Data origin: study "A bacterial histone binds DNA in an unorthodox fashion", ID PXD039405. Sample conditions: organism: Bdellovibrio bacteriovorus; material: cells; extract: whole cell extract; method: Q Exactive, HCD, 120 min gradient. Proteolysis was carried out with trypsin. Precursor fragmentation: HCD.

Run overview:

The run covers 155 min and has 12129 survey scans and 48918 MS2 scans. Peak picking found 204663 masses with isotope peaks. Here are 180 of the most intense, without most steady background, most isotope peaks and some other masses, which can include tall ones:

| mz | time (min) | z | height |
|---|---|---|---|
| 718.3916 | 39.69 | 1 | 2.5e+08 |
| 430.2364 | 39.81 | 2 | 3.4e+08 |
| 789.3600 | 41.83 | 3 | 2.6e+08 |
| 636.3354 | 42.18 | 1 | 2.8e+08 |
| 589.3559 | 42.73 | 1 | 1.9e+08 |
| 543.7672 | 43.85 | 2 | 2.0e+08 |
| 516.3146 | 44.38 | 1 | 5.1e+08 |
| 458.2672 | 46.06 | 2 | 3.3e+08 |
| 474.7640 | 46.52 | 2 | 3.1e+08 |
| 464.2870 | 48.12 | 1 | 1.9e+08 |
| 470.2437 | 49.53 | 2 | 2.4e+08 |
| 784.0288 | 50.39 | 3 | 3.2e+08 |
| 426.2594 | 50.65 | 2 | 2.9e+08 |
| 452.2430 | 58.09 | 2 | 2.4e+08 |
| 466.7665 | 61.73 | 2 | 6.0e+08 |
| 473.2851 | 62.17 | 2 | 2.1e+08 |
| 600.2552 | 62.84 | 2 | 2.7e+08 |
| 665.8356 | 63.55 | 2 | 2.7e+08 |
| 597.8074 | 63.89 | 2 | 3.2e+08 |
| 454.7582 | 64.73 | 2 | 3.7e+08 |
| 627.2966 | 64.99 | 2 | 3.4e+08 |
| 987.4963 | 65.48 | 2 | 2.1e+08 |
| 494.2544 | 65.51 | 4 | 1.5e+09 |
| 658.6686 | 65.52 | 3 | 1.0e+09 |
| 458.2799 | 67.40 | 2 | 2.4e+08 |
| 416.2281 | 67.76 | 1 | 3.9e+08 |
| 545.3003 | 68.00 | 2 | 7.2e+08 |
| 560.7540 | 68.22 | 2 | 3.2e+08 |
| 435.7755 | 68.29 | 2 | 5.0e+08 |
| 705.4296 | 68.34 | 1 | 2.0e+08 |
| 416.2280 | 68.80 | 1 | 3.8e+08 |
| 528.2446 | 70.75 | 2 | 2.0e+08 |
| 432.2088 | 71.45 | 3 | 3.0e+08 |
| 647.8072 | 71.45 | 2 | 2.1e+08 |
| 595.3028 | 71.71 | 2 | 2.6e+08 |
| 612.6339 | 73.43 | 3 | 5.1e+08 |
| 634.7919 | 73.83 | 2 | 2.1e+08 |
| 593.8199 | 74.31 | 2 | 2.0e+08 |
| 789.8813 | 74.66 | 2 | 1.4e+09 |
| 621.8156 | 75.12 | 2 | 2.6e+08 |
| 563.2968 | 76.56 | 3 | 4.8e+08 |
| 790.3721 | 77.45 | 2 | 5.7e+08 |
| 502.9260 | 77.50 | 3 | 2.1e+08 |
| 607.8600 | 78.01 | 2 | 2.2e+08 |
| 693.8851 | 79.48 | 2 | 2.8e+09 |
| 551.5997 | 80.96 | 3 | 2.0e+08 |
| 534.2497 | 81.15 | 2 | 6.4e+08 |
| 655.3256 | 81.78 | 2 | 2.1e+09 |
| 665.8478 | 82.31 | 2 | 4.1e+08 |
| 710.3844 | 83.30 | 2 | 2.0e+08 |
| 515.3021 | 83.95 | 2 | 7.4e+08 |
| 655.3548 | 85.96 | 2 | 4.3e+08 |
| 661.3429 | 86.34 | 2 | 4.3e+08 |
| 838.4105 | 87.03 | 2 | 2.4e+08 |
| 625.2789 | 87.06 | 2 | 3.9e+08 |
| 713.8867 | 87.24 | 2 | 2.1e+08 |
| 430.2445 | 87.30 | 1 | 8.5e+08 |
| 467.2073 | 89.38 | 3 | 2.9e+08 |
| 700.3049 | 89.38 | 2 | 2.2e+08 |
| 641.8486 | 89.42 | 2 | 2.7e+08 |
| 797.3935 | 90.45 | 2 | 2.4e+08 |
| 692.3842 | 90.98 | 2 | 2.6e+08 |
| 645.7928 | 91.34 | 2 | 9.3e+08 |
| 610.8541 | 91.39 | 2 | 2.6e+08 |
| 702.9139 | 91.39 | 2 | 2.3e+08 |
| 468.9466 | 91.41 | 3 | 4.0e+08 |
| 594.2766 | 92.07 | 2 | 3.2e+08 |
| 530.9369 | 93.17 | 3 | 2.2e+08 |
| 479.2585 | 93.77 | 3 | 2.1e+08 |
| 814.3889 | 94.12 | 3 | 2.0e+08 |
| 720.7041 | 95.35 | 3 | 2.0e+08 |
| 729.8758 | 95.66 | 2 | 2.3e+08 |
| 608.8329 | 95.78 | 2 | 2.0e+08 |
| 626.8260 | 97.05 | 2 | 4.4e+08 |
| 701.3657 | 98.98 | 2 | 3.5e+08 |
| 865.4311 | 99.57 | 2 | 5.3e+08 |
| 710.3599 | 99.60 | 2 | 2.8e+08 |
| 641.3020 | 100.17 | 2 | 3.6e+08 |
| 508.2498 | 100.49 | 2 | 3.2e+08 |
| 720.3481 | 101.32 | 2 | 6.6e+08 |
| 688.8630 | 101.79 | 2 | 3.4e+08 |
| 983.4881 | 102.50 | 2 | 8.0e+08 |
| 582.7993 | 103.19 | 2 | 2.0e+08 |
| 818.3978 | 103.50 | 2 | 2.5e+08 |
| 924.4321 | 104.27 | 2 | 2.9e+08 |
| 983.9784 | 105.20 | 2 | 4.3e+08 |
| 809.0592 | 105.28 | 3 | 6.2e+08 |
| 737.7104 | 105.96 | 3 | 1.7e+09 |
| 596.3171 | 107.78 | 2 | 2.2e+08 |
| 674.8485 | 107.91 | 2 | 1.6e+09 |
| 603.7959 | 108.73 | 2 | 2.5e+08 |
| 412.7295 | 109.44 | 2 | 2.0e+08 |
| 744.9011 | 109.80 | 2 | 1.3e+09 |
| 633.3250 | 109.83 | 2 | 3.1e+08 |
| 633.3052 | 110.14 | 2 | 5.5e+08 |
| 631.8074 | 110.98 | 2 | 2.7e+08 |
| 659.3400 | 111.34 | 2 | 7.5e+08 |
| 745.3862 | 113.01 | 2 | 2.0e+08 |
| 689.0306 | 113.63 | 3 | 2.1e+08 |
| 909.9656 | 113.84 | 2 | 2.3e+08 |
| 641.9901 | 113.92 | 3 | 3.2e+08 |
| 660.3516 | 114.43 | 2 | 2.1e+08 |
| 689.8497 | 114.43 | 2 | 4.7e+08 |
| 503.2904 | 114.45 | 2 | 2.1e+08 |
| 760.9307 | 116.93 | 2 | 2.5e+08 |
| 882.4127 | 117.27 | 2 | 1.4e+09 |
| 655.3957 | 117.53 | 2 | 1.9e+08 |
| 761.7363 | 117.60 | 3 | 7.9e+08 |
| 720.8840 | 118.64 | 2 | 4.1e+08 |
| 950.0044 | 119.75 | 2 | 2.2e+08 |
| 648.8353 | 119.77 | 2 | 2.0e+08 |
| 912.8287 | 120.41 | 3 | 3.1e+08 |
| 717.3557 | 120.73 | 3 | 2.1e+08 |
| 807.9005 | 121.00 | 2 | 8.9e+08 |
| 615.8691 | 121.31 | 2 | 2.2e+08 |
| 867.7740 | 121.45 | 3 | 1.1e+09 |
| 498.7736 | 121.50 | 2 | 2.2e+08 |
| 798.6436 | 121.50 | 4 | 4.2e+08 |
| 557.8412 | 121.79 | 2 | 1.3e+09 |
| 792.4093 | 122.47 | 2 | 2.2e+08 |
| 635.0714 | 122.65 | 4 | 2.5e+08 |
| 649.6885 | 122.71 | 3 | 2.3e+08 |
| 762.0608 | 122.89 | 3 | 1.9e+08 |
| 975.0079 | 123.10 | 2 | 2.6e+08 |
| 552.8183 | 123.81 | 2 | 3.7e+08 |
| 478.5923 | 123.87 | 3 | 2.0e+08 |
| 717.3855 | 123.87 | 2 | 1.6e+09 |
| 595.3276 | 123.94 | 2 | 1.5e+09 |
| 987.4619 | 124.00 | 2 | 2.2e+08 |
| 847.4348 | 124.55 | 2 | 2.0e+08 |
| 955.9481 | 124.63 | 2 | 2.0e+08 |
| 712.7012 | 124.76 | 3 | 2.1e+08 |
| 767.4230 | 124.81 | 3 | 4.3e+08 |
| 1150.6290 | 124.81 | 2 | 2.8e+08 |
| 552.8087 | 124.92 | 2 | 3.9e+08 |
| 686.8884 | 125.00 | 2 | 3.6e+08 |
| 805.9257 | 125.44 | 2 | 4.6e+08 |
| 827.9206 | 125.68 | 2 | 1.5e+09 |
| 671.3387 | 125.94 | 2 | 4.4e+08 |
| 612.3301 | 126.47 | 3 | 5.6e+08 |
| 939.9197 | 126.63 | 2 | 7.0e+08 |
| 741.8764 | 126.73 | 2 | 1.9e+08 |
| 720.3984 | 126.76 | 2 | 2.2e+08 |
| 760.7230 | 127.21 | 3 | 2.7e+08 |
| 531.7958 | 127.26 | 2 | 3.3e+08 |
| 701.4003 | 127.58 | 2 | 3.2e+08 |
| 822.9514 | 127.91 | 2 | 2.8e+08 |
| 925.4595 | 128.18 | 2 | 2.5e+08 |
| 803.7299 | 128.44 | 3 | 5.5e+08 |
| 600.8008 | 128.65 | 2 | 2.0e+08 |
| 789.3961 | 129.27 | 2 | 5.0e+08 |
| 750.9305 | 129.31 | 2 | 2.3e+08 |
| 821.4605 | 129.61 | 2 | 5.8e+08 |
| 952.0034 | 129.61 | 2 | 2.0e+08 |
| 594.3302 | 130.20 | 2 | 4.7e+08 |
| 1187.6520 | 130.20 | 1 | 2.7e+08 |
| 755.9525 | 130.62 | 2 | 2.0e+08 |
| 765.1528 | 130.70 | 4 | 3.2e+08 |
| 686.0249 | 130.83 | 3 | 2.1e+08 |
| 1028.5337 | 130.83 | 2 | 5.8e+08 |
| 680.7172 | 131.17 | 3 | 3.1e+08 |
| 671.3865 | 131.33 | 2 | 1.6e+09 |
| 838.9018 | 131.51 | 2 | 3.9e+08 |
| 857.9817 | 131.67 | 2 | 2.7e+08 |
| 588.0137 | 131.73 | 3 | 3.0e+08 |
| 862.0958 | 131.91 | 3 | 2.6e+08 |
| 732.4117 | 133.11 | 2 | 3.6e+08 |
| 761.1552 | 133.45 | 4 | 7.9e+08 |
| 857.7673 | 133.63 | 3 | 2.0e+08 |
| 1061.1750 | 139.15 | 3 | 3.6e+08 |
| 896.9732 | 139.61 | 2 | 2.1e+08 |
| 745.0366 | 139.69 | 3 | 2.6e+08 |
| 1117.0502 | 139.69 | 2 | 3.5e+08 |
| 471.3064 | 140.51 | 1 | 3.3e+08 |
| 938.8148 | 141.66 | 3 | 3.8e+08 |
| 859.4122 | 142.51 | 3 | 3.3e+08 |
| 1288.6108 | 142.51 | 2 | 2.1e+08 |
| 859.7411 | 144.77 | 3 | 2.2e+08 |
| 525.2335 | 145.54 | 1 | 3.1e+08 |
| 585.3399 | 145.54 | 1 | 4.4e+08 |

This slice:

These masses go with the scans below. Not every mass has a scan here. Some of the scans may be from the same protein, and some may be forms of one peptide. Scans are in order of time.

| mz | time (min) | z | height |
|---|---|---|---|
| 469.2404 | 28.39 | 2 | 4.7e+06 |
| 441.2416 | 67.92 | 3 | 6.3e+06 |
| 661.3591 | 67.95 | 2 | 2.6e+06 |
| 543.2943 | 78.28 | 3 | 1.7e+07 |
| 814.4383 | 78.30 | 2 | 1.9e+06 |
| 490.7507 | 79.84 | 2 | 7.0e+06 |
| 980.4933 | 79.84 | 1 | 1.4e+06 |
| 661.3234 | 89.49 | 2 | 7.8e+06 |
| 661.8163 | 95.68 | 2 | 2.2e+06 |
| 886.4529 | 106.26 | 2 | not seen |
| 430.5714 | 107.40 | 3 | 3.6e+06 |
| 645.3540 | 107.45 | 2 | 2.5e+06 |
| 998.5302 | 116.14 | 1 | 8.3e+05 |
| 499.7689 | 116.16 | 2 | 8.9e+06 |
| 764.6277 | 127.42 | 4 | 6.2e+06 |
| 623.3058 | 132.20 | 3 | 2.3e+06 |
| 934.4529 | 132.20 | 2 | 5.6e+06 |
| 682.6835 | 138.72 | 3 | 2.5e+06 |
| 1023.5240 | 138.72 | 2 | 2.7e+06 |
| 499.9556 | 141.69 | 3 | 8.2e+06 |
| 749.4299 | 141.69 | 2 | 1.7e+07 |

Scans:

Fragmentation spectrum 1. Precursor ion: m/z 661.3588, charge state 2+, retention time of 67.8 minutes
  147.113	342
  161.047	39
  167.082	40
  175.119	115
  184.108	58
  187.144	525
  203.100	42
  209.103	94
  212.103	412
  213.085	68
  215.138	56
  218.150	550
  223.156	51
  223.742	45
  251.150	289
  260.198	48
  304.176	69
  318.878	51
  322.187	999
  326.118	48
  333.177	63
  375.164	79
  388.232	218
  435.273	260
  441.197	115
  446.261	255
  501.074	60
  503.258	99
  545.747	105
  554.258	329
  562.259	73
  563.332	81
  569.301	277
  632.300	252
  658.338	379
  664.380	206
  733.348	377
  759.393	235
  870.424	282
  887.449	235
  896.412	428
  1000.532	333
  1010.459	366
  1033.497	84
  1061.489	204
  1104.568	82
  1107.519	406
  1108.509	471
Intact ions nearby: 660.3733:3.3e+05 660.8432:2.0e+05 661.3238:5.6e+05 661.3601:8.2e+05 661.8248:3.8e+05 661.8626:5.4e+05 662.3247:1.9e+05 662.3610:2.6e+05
Annotated peaks: 147.113 y1+, 209.103 internal-AH, 213.085 internal-PD, 218.150 y2+, 223.156 internal-HL-CO, 251.150 internal-HL, 304.176 b3-H2O+, 322.187 b3+, 333.177 y3+, 435.273 b4+, 441.197 internal-PDLD, 446.261 y4+, 563.332 b5+, 569.301 y10++, 658.338 y6+, 664.380 b6+, 759.393 y7+, 870.424 y8-NH3+, 887.449 y8+, 1000.532 y9+, 1104.568 b10+
Proposed peptide: LAHLQTPDLDAK (high, 99%)
Source protein: Putative transcriptional regulator (Bd2155, Q6ML63)
Probable co-eluting peptide: TLPNYTEDNVR [z=2] - 175.119 y1+, 215.138 b2+, 388.232 y3+, 503.258 y4+, 632.300 y5+, 733.348 y6+, 896.412 y7+, 1010.459 y8+

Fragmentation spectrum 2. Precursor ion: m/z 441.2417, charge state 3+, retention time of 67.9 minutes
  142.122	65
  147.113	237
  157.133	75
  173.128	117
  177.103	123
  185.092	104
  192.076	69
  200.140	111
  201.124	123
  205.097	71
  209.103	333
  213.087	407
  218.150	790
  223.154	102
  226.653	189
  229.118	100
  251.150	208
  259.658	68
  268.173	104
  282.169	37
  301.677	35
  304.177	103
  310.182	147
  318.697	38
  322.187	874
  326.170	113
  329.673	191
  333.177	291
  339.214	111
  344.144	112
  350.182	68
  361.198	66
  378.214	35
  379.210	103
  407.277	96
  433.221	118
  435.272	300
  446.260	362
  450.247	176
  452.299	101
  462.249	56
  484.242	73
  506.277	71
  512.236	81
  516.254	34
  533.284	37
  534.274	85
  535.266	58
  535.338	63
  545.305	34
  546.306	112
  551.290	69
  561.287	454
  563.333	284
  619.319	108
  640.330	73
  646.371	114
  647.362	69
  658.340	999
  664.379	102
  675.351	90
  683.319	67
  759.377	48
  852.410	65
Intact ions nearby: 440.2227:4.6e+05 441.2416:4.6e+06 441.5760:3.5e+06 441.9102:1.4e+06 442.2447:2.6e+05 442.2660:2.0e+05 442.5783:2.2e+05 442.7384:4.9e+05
Same neutral mass as scan 1, at another charge and at about the same time. The peaks in common include scan 1's b4+, b5+, b6+, y1+, y2+, y3+, y4+ and y6+.
Annotated peaks: 147.113 y1+, 157.133 a2+, 185.092 internal-PD-CO, 200.140 y2-H2O+, 201.124 y2-NH3+, 209.103 internal-AH, 213.087 internal-PD, 218.150 y2+, 223.154 internal-HL-CO, 229.118 internal-DL, 251.150 internal-HL, 282.169 b5++, 304.177 b3-H2O+, 322.187 b3+, 326.170 internal-PDL, 329.673 y6++, 333.177 y3+, 344.144 internal-DLD, 379.210 internal-HLQ, 407.277 a4+, 435.272 b4+, 446.260 y4+, 450.247 internal-AHLQ, 512.236 internal-PDLDA, 535.338 a5+, 546.306 b5-NH3+, 561.287 y5+, 563.333 b5+, 640.330 y6-H2O+, 646.371 b6-H2O+, 658.340 y6+, 664.379 b6+
Proposed peptide: LAHLQTPDLDAK (high, 99%)
Source protein: Putative transcriptional regulator (Bd2155, Q6ML63)

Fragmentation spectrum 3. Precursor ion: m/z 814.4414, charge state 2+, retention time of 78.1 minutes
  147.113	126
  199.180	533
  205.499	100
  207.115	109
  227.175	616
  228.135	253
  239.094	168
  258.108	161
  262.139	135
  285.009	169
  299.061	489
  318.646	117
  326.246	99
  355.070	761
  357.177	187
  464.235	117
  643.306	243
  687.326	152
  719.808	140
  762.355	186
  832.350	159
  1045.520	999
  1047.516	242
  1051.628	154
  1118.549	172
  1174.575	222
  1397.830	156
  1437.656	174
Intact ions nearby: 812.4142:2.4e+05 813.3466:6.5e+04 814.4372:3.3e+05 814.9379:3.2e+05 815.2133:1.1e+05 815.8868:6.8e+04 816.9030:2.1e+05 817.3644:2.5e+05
Annotated peaks: 147.113 y1+, 199.180 a2+, 227.175 b2+, 228.135 internal-VQ, 258.108 internal-QE, 262.139 y2+, 326.246 b3+, 357.177 internal-VQE, 464.235 y4+, 643.306 y11-NH3++, 1045.520 y9+, 1174.575 y10+
Proposed peptide: LLVQEPYHAITTDK (high, 99%)
Source protein: Putative transcriptional regulator (Bd2155, Q6ML63)

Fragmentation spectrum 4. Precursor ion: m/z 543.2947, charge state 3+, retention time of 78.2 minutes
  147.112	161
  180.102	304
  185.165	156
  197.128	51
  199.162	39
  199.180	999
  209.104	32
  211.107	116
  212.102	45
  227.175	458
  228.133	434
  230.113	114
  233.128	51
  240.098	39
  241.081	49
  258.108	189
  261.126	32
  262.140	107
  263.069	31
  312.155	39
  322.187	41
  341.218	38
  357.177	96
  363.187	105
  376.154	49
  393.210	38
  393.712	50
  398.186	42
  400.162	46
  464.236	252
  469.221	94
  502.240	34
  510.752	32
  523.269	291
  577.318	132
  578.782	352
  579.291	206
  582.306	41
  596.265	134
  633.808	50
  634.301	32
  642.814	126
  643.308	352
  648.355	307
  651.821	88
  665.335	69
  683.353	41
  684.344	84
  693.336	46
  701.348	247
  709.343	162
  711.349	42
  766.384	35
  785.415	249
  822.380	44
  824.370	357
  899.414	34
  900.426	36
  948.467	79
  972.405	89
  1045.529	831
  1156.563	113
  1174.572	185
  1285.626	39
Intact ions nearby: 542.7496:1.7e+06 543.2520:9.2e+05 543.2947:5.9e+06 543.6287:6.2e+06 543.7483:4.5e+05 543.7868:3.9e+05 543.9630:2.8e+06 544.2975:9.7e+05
The same neutral mass as scan 3, at another charge and at about the same time. Shared peaks include that scan's b2+, y1+, y2+, y4+, y9+ and y10+.
Annotated peaks: 147.112 y1+, 199.180 a2+, 209.104 internal-HA, 227.175 b2+, 228.133 internal-VQ, 230.113 internal-QE-CO, 240.098 internal-QE-H2O, 258.108 internal-QE, 262.140 y2+, 322.187 internal-HAI, 341.218 internal-LVQ, 357.177 internal-VQE, 363.187 y3+, 393.210 y7++, 464.236 y4+, 469.221 internal-PYHA, 523.269 y9++, 577.318 y5+, 578.782 y10-H2O++, 582.306 internal-PYHAI, 642.814 y11-H2O++, 643.308 y11-NH3++, 648.355 y6+, 651.821 y11++, 683.353 internal-PYHAIT, 701.348 y12++, 785.415 y7+, 1045.529 y9+, 1156.563 y10-H2O+, 1174.572 y10+
Proposed peptide: LLVQEPYHAITTDK (high, 99%)
Source protein: Putative transcriptional regulator (Bd2155, Q6ML63)

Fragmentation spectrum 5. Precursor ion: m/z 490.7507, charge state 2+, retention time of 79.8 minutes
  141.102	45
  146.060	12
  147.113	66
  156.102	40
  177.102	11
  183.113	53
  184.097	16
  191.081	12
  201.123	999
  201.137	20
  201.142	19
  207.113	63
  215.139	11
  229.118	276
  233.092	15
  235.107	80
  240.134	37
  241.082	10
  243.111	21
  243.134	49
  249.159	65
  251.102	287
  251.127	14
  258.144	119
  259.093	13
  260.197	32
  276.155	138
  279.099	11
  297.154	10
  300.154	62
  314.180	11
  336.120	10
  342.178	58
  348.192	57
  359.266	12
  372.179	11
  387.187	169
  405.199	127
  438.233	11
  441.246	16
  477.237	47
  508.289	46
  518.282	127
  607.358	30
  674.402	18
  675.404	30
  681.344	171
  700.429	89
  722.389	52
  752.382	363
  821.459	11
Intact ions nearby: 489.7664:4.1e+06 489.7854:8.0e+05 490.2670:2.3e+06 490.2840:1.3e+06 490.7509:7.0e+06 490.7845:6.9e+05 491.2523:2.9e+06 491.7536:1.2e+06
Annotated peaks: 147.113 y1+, 201.123 a2+, 207.113 internal-AY-CO, 215.139 internal-IE-CO, 229.118 b2+, 235.107 internal-AY, 241.082 internal-EE-H2O, 243.134 internal-IE, 258.144 y2-H2O+, 259.093 internal-EE, 276.155 y2+, 300.154 b3+, 348.192 internal-LAY, 372.179 internal-IEE, 387.187 y3-H2O+, 405.199 y3+, 477.237 internal-AYIE, 518.282 y4+, 681.344 y5+, 752.382 y6+
Proposed peptide: DLAYIEEK (high, 99%)
Source protein: Putative transcriptional regulator (Bd2155, Q6ML63)

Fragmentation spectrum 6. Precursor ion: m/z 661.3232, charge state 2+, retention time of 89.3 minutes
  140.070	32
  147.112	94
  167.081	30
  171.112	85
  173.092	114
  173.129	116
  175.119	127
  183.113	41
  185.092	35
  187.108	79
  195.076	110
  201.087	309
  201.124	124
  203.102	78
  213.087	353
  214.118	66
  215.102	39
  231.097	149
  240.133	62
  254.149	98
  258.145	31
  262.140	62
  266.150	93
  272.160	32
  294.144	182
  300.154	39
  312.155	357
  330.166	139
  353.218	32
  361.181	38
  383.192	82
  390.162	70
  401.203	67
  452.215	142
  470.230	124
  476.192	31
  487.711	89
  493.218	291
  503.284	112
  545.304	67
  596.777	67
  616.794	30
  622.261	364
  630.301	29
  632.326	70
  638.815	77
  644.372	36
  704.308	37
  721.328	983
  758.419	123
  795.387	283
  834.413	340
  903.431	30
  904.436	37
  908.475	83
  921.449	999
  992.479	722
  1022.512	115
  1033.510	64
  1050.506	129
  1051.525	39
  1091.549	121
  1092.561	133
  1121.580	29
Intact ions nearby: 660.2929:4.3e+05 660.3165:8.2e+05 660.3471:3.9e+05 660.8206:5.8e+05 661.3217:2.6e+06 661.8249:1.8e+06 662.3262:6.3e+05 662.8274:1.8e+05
Annotated peaks: 171.112 internal-VA, 173.129 internal-TV-CO, 175.119 y1+, 183.113 internal-TV-H2O, 201.124 internal-TV, 203.102 a2+, 213.087 b2-H2O+, 231.097 b2+, 240.133 internal-VAS-H2O, 254.149 internal-TVA-H2O, 258.145 internal-VAS, 272.160 internal-TVA, 312.155 b3-H2O+, 330.166 b3+, 383.192 b4-H2O+, 401.203 b4+, 476.192 y4-NH3+, 493.218 y4+, 622.261 y5+, 704.308 y6-NH3+, 721.328 y6+, 834.413 y7+, 903.431 y8-H2O+, 921.449 y8+, 992.479 y9+, 1091.549 y10+, 1092.561 y10+ isotope
Proposed peptide: ETVASIVESC[Carbamidomethyl]AR (high, 99%)
Source protein: Putative transcriptional regulator (Bd2155, Q6ML63)
Probable co-eluting peptide: AEVNIYEGALDK [z=2] - 147.112 y1+, 201.087 b2+, 262.140 y2+, 300.154 b3+, 503.284 y5+, 632.326 y6+, 795.387 y7+, 908.475 y8+, 1022.512 y9+, 1121.580 y10+

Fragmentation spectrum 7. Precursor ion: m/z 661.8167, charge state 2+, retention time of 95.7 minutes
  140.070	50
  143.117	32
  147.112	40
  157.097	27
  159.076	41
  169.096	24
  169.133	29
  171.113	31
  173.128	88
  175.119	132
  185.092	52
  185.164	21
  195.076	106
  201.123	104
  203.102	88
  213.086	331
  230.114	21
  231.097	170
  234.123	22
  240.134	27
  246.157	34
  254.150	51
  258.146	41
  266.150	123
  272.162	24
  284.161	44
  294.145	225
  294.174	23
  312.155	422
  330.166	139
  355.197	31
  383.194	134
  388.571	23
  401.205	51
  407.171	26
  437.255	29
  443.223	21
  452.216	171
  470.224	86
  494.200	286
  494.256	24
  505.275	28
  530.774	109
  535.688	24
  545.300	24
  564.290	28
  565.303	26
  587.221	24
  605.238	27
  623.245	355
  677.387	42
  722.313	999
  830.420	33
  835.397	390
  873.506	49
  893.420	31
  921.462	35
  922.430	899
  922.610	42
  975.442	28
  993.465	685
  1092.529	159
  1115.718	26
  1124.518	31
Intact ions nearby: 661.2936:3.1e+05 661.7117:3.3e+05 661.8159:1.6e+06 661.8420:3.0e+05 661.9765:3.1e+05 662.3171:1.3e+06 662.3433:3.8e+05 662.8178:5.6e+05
Annotated peaks: none
Proposed peptide: unassigned

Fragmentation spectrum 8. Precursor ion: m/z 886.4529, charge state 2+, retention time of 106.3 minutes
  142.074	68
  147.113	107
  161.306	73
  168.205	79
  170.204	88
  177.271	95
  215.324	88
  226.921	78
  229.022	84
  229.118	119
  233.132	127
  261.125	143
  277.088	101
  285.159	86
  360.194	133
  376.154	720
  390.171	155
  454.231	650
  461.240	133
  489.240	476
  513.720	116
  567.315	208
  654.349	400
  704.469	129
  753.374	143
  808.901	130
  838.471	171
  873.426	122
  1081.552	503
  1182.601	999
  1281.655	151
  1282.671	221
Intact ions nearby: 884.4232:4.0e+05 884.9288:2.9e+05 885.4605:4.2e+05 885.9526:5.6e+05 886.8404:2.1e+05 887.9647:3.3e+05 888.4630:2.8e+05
Annotated peaks: none
Proposed peptide: not identified
Part of the spectrum fits: VEM[Oxidation]LVTGGEALSIGYSK [z=2] - 147.113 y1+, 229.118 b2+, 376.154 b3+, 454.231 y4+, 489.240 b4+, 567.315 y5+, 654.349 y6+, 838.471 y8+, 1081.552 y11+, 1182.601 y12+

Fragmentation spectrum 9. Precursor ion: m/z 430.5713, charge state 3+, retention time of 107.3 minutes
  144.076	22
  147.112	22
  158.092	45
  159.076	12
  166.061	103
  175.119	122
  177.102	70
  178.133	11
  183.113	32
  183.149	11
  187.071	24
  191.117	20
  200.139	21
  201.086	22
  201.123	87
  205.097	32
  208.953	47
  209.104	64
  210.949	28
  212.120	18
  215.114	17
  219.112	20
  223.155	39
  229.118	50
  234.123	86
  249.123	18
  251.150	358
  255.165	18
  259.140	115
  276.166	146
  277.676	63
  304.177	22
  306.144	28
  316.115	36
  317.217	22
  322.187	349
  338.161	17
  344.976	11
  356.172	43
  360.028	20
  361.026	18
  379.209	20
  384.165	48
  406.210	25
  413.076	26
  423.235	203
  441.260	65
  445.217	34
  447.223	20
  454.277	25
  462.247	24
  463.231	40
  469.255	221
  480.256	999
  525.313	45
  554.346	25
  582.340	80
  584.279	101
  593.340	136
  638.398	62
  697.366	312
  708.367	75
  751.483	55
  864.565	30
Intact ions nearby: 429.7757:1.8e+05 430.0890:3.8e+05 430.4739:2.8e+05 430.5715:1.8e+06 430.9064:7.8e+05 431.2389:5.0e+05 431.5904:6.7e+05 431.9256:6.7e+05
Annotated peaks: 158.092 y1-NH3+, 175.119 y1+, 177.102 internal-GF-CO, 191.117 internal-AF-CO, 201.123 internal-ID-CO, 205.097 internal-GF, 209.104 internal-HA, 212.120 y3++, 219.112 internal-AF, 223.155 a2+, 229.118 internal-ID, 249.123 internal-FT, 251.150 b2+, 259.140 y2-NH3+, 276.166 y2+, 304.177 b3-H2O+, 306.144 internal-GFT, 322.187 b3+, 356.172 internal-HAF, 406.210 y3-NH3+, 423.235 y3+, 441.260 a4+, 447.223 internal-AFID, 462.247 y4-H2O+, 463.231 y4-NH3+, 469.255 b4+, 480.256 y4+, 554.346 a5+, 582.340 b5+, 593.340 y5+, 697.366 b6+, 708.367 y6+
Proposed peptide: IHAFIDIGFTR (high, 99%)
Source protein: Putative transcriptional regulator (Bd2155, Q6ML63)

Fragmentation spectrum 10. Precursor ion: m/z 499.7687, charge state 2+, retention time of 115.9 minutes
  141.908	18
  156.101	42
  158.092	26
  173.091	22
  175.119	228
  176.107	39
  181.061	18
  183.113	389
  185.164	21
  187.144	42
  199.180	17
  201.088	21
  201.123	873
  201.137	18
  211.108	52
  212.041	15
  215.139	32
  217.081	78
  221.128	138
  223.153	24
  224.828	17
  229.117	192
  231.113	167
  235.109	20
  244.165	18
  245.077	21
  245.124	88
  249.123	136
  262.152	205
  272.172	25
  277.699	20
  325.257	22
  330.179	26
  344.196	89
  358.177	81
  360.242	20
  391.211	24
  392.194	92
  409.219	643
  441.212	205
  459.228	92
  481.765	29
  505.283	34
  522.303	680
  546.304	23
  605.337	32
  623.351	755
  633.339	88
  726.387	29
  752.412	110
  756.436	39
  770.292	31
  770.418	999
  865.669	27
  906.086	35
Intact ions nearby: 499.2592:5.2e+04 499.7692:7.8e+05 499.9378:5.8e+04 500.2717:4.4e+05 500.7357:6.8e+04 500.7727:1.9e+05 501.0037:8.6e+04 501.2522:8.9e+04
Annotated peaks: 158.092 y1-NH3+, 175.119 y1+, 187.144 internal-TL-CO, 201.123 a2+, 211.108 b2-H2O+, 215.139 internal-TL, 221.128 internal-FT-CO, 229.117 b2+, 231.113 internal-FT-H2O, 235.109 internal-FS, 245.124 y2-NH3+, 249.123 internal-FT, 262.152 y2+, 358.177 b3-H2O+, 391.211 y3-H2O+, 392.194 y3-NH3+, 409.219 y3+, 459.228 b4-H2O+, 522.303 y4+, 605.337 y5-H2O+, 623.351 y5+, 752.412 y6-H2O+, 770.418 y6+
Proposed peptide: EVFTLFSR (high, 99%)
Source protein: Putative transcriptional regulator (Bd2155, Q6ML63)

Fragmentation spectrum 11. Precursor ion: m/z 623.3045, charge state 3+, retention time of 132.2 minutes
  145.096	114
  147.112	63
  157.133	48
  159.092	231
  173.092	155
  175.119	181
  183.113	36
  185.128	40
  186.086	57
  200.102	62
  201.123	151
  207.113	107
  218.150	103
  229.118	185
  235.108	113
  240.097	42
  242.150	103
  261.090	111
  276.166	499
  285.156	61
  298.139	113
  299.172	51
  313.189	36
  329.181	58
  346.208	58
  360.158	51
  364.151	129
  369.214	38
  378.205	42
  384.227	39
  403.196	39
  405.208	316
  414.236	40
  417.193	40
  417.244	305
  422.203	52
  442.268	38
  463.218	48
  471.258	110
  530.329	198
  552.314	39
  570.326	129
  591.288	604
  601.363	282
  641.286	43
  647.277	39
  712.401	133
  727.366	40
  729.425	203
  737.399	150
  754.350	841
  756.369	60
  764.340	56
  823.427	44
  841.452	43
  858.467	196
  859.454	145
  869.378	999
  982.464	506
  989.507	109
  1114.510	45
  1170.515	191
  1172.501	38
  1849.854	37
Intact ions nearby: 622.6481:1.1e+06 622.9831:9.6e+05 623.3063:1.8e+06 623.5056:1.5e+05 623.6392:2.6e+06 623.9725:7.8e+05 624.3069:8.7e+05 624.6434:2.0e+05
Annotated peaks: 145.096 a2+, 157.133 internal-AL-CO, 159.092 immonium W, 173.092 b2+, 175.119 y1+, 185.128 internal-AL, 186.086 internal-QG, 242.150 internal-LQ, 276.166 y2+, 285.156 internal-QGV, 299.172 internal-LQG, 313.189 internal-ALQ, 360.158 internal-MLD, 405.208 y3+, 414.236 b4+, 471.258 b5+, 552.314 b6-H2O+, 570.326 b6+, 591.288 y4+, 641.286 y10-NH3++, 737.399 b8-H2O+, 754.350 y5+, 869.378 y6+, 982.464 y7+, 1170.515 y9+
Proposed peptide: TALQGVQGMLDYWETR (high, 99%)
Source protein: Putative transcriptional regulator (Bd2155, Q6ML63)
Probable co-eluting peptide: IDSVSFEVMEQALAQAK [z=3] - 147.112 y1+, 218.150 y2+, 229.118 b2+, 346.208 y3+, 417.244 y4+, 530.329 y5+, 601.363 y6+, 729.425 y7+, 858.467 y8+, 989.507 y9+

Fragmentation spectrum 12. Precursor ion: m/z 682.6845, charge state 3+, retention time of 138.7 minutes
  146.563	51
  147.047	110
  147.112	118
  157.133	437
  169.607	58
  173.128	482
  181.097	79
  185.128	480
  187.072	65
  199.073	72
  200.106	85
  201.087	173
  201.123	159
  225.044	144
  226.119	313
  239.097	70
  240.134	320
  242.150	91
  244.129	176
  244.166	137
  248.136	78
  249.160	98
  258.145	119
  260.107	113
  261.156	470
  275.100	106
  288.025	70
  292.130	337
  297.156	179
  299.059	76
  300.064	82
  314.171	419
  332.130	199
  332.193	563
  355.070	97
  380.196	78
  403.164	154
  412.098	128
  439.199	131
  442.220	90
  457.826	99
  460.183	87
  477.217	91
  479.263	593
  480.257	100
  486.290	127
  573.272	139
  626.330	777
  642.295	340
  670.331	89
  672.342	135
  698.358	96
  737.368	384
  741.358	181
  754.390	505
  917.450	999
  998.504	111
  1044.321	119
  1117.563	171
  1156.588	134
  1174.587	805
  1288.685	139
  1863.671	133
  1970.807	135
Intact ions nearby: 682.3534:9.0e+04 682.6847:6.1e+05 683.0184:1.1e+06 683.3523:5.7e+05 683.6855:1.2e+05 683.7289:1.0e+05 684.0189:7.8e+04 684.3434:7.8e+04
Annotated peaks: 147.112 y1+, 157.133 a2+, 173.128 internal-SI-CO, 185.128 b2+, 201.087 internal-AE, 201.123 internal-SI, 240.134 y4++, 244.129 y2-NH3+, 258.145 internal-SIG, 260.107 internal-MAG, 261.156 y2+, 292.130 internal-YQ, 314.171 b3+, 332.130 internal-AEM, 332.193 y3+, 403.164 internal-AEMA, 439.199 internal-YQF, 479.263 y4+, 573.272 b6+, 626.330 y5+, 672.342 b7+, 737.368 y6-NH3+, 741.358 b8-H2O+, 754.390 y6+, 917.450 y7+, 998.504 b11-H2O+, 1117.563 y9+, 1156.588 y10-H2O+, 1174.587 y10+
Proposed peptide: IAEMAGVSIGSLYQFFANK (high, 99%)
Source protein: Putative transcriptional regulator (Bd2155, Q6ML63)

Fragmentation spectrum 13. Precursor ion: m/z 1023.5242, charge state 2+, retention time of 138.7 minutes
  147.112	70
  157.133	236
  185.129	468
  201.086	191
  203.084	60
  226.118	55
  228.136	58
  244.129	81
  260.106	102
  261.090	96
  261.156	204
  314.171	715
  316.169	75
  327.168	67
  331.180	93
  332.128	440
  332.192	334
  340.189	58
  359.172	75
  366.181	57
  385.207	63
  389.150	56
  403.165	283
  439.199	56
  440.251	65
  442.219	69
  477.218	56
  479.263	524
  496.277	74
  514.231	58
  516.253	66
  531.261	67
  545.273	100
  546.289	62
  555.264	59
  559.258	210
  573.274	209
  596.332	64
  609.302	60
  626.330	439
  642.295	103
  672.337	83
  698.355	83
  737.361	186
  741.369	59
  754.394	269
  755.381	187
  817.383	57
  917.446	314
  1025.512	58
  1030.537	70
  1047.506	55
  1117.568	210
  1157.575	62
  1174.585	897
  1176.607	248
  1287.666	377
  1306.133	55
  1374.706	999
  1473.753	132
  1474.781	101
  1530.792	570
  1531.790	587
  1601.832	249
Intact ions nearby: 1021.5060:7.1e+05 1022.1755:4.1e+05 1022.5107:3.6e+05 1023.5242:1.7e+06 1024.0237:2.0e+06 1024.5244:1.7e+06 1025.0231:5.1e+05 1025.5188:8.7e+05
The same neutral mass as scan 12, in a different charge state and at about the same time. Recurring here: that scan's y2+, y3+, y4+, y5+, y6+, y7+, y9+ and y10+.
Annotated peaks: 147.112 y1+, 157.133 a2+, 185.129 b2+, 201.086 internal-AE, 203.084 internal-MA, 228.136 internal-AGV, 244.129 y2-NH3+, 260.106 internal-MAG, 261.090 internal-EM, 261.156 y2+, 314.171 b3+, 332.128 internal-AEM, 332.192 y3+, 359.172 internal-MAGV, 366.181 internal-FFA, 389.150 internal-EMAG, 403.165 internal-AEMA, 439.199 internal-YQF, 479.263 y4+, 516.253 b5+, 545.273 a6+, 555.264 b6-H2O+, 573.274 b6+, 609.302 y5-NH3+, 626.330 y5+, 672.337 b7+, 737.361 y6-NH3+, 741.369 b8-H2O+, 754.394 y6+, 917.446 y7+, 1030.537 y8+, 1117.568 y9+, 1157.575 y10-NH3+, 1174.585 y10+, 1287.666 y11+, 1374.706 y12+, 1473.753 y13+, 1530.792 y14+, 1531.790 y14+ isotope, 1601.832 y15+
Proposed peptide: IAEMAGVSIGSLYQFFANK (high, 99%)
Source protein: Putative transcriptional regulator (Bd2155, Q6ML63)

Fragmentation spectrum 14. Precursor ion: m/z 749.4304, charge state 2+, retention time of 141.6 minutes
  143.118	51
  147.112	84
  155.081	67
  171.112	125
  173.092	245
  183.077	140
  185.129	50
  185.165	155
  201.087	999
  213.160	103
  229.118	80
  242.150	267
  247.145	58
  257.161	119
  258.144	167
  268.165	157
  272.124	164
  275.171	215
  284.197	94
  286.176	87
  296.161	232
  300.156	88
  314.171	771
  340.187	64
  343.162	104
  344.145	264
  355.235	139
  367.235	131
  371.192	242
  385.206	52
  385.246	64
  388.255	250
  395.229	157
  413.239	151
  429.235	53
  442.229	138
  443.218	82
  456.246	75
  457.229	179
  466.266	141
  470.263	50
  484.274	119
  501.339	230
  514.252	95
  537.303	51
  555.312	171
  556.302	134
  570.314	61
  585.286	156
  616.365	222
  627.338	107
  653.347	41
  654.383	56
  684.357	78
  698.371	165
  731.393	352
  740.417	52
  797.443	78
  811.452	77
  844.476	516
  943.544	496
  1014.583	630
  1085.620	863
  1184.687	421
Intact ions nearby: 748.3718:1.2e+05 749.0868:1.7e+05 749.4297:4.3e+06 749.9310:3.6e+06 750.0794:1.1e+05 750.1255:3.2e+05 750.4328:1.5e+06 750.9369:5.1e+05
Annotated peaks: 143.118 internal-VA-CO, 147.112 y1+, 171.112 internal-VA, 173.092 a2+, 183.077 b2-H2O+, 185.129 internal-AI, 185.165 internal-IV-CO, 201.087 b2+, 213.160 internal-IV, 229.118 internal-ID, 242.150 internal-LQ, 257.161 y2-H2O+, 258.144 y2-NH3+, 275.171 y2+, 284.197 internal-AIV, 286.176 a3+, 296.161 b3-H2O+, 314.171 b3+, 344.145 internal-IDD, 355.235 internal-LLQ, 385.246 a4+, 388.255 y3+, 395.229 b4-H2O+, 413.239 b4+, 457.229 internal-IDDL, 466.266 b5-H2O+, 470.263 internal-DLLQ, 484.274 b5+, 501.339 y4+, 537.303 b6-H2O+, 555.312 b6+, 616.365 y5+, 654.383 b7+, 731.393 y6+, 740.417 parent-H2O++, 844.476 y7+, 943.544 y8+, 1014.583 y9+, 1085.620 y10+, 1184.687 y11+
Proposed peptide: EAIVAAVIDDLLQK (high, 99%)
Source protein: Putative transcriptional regulator (Bd2155, Q6ML63)

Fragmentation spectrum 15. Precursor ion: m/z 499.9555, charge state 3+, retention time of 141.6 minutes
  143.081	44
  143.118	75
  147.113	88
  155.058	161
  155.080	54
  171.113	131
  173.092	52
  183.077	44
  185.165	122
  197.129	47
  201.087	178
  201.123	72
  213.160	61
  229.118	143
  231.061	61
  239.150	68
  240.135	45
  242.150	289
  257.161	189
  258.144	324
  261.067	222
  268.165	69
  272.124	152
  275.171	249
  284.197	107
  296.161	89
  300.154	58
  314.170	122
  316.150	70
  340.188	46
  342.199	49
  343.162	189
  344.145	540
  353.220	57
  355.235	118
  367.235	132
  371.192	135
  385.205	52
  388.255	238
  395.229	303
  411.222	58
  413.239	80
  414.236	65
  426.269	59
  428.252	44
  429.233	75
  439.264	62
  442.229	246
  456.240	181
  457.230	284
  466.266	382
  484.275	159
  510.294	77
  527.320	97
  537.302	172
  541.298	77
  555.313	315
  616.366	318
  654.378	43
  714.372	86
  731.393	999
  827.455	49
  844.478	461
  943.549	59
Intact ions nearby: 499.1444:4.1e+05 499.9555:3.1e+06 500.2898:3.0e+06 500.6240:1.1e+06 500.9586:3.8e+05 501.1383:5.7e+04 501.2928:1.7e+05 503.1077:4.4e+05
Same neutral mass as scan 14, at another charge and at about the same time. Recurring here: that scan's b7+, y1+, y2+, y3+, y5+, y6+, y7+ and y8+.
Annotated peaks: 143.081 internal-AA, 143.118 internal-VA-CO, 147.113 y1+, 171.113 internal-VA, 173.092 a2+, 183.077 b2-H2O+, 185.165 internal-IV-CO, 201.087 b2+, 201.123 internal-ID-CO, 213.160 internal-IV, 229.118 internal-ID, 231.061 internal-DD, 242.150 internal-LQ, 257.161 y2-H2O+, 258.144 y2-NH3+, 275.171 y2+, 284.197 internal-AIV, 296.161 b3-H2O+, 314.170 b3+, 344.145 internal-IDD, 355.235 internal-LLQ, 388.255 y3+, 395.229 b4-H2O+, 413.239 b4+, 457.230 internal-IDDL, 466.266 b5-H2O+, 484.275 b5+, 527.320 a6+, 537.302 b6-H2O+, 555.313 b6+, 616.366 y5+, 654.378 b7+, 714.372 y6-NH3+, 731.393 y6+, 827.455 y7-NH3+, 844.478 y7+, 943.549 y8+
Proposed peptide: EAIVAAVIDDLLQK (high, 99%)
Source protein: Putative transcriptional regulator (Bd2155, Q6ML63)

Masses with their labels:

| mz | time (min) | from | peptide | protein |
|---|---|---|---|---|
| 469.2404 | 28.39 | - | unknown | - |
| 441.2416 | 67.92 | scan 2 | LAHLQTPDLDAK | Putative transcriptional regulator (Q6ML63) |
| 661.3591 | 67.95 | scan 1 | LAHLQTPDLDAK | Putative transcriptional regulator (Q6ML63) |
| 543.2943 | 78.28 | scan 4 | LLVQEPYHAITTDK | Putative transcriptional regulator (Q6ML63) |
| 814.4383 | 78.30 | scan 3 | LLVQEPYHAITTDK | Putative transcriptional regulator (Q6ML63) |
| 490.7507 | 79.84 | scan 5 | DLAYIEEK | Putative transcriptional regulator (Q6ML63) |
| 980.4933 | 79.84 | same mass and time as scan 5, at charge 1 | DLAYIEEK | Putative transcriptional regulator (Q6ML63) |
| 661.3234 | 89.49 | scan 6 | ETVASIVESC[Carbamidomethyl]AR | Putative transcriptional regulator (Q6ML63) |
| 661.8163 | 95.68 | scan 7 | unknown | - |
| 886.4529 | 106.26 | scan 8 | unknown | - |
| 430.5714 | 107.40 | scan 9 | IHAFIDIGFTR | Putative transcriptional regulator (Q6ML63) |
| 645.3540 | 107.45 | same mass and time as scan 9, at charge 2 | IHAFIDIGFTR | Putative transcriptional regulator (Q6ML63) |
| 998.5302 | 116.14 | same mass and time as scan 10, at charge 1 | EVFTLFSR | Putative transcriptional regulator (Q6ML63) |
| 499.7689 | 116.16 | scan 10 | EVFTLFSR | Putative transcriptional regulator (Q6ML63) |
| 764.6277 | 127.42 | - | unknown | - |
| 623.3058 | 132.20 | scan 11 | TALQGVQGMLDYWETR | Putative transcriptional regulator (Q6ML63) |
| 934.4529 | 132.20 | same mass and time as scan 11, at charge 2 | TALQGVQGMLDYWETR | Putative transcriptional regulator (Q6ML63) |
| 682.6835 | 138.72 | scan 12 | IAEMAGVSIGSLYQFFANK | Putative transcriptional regulator (Q6ML63) |
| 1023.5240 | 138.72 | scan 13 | IAEMAGVSIGSLYQFFANK | Putative transcriptional regulator (Q6ML63) |
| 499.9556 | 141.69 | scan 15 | EAIVAAVIDDLLQK | Putative transcriptional regulator (Q6ML63) |
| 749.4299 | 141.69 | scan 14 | EAIVAAVIDDLLQK | Putative transcriptional regulator (Q6ML63) |

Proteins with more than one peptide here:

- Scans 1, 2, 3, 4, 5, 6, 9, 10, 11, 12, 13, 14 and 15: 9 peptides of Putative transcriptional regulator (Bd2155, Q6ML63). These scans cover residues 27-116, 125-140 and 197-204 of its 208 residues.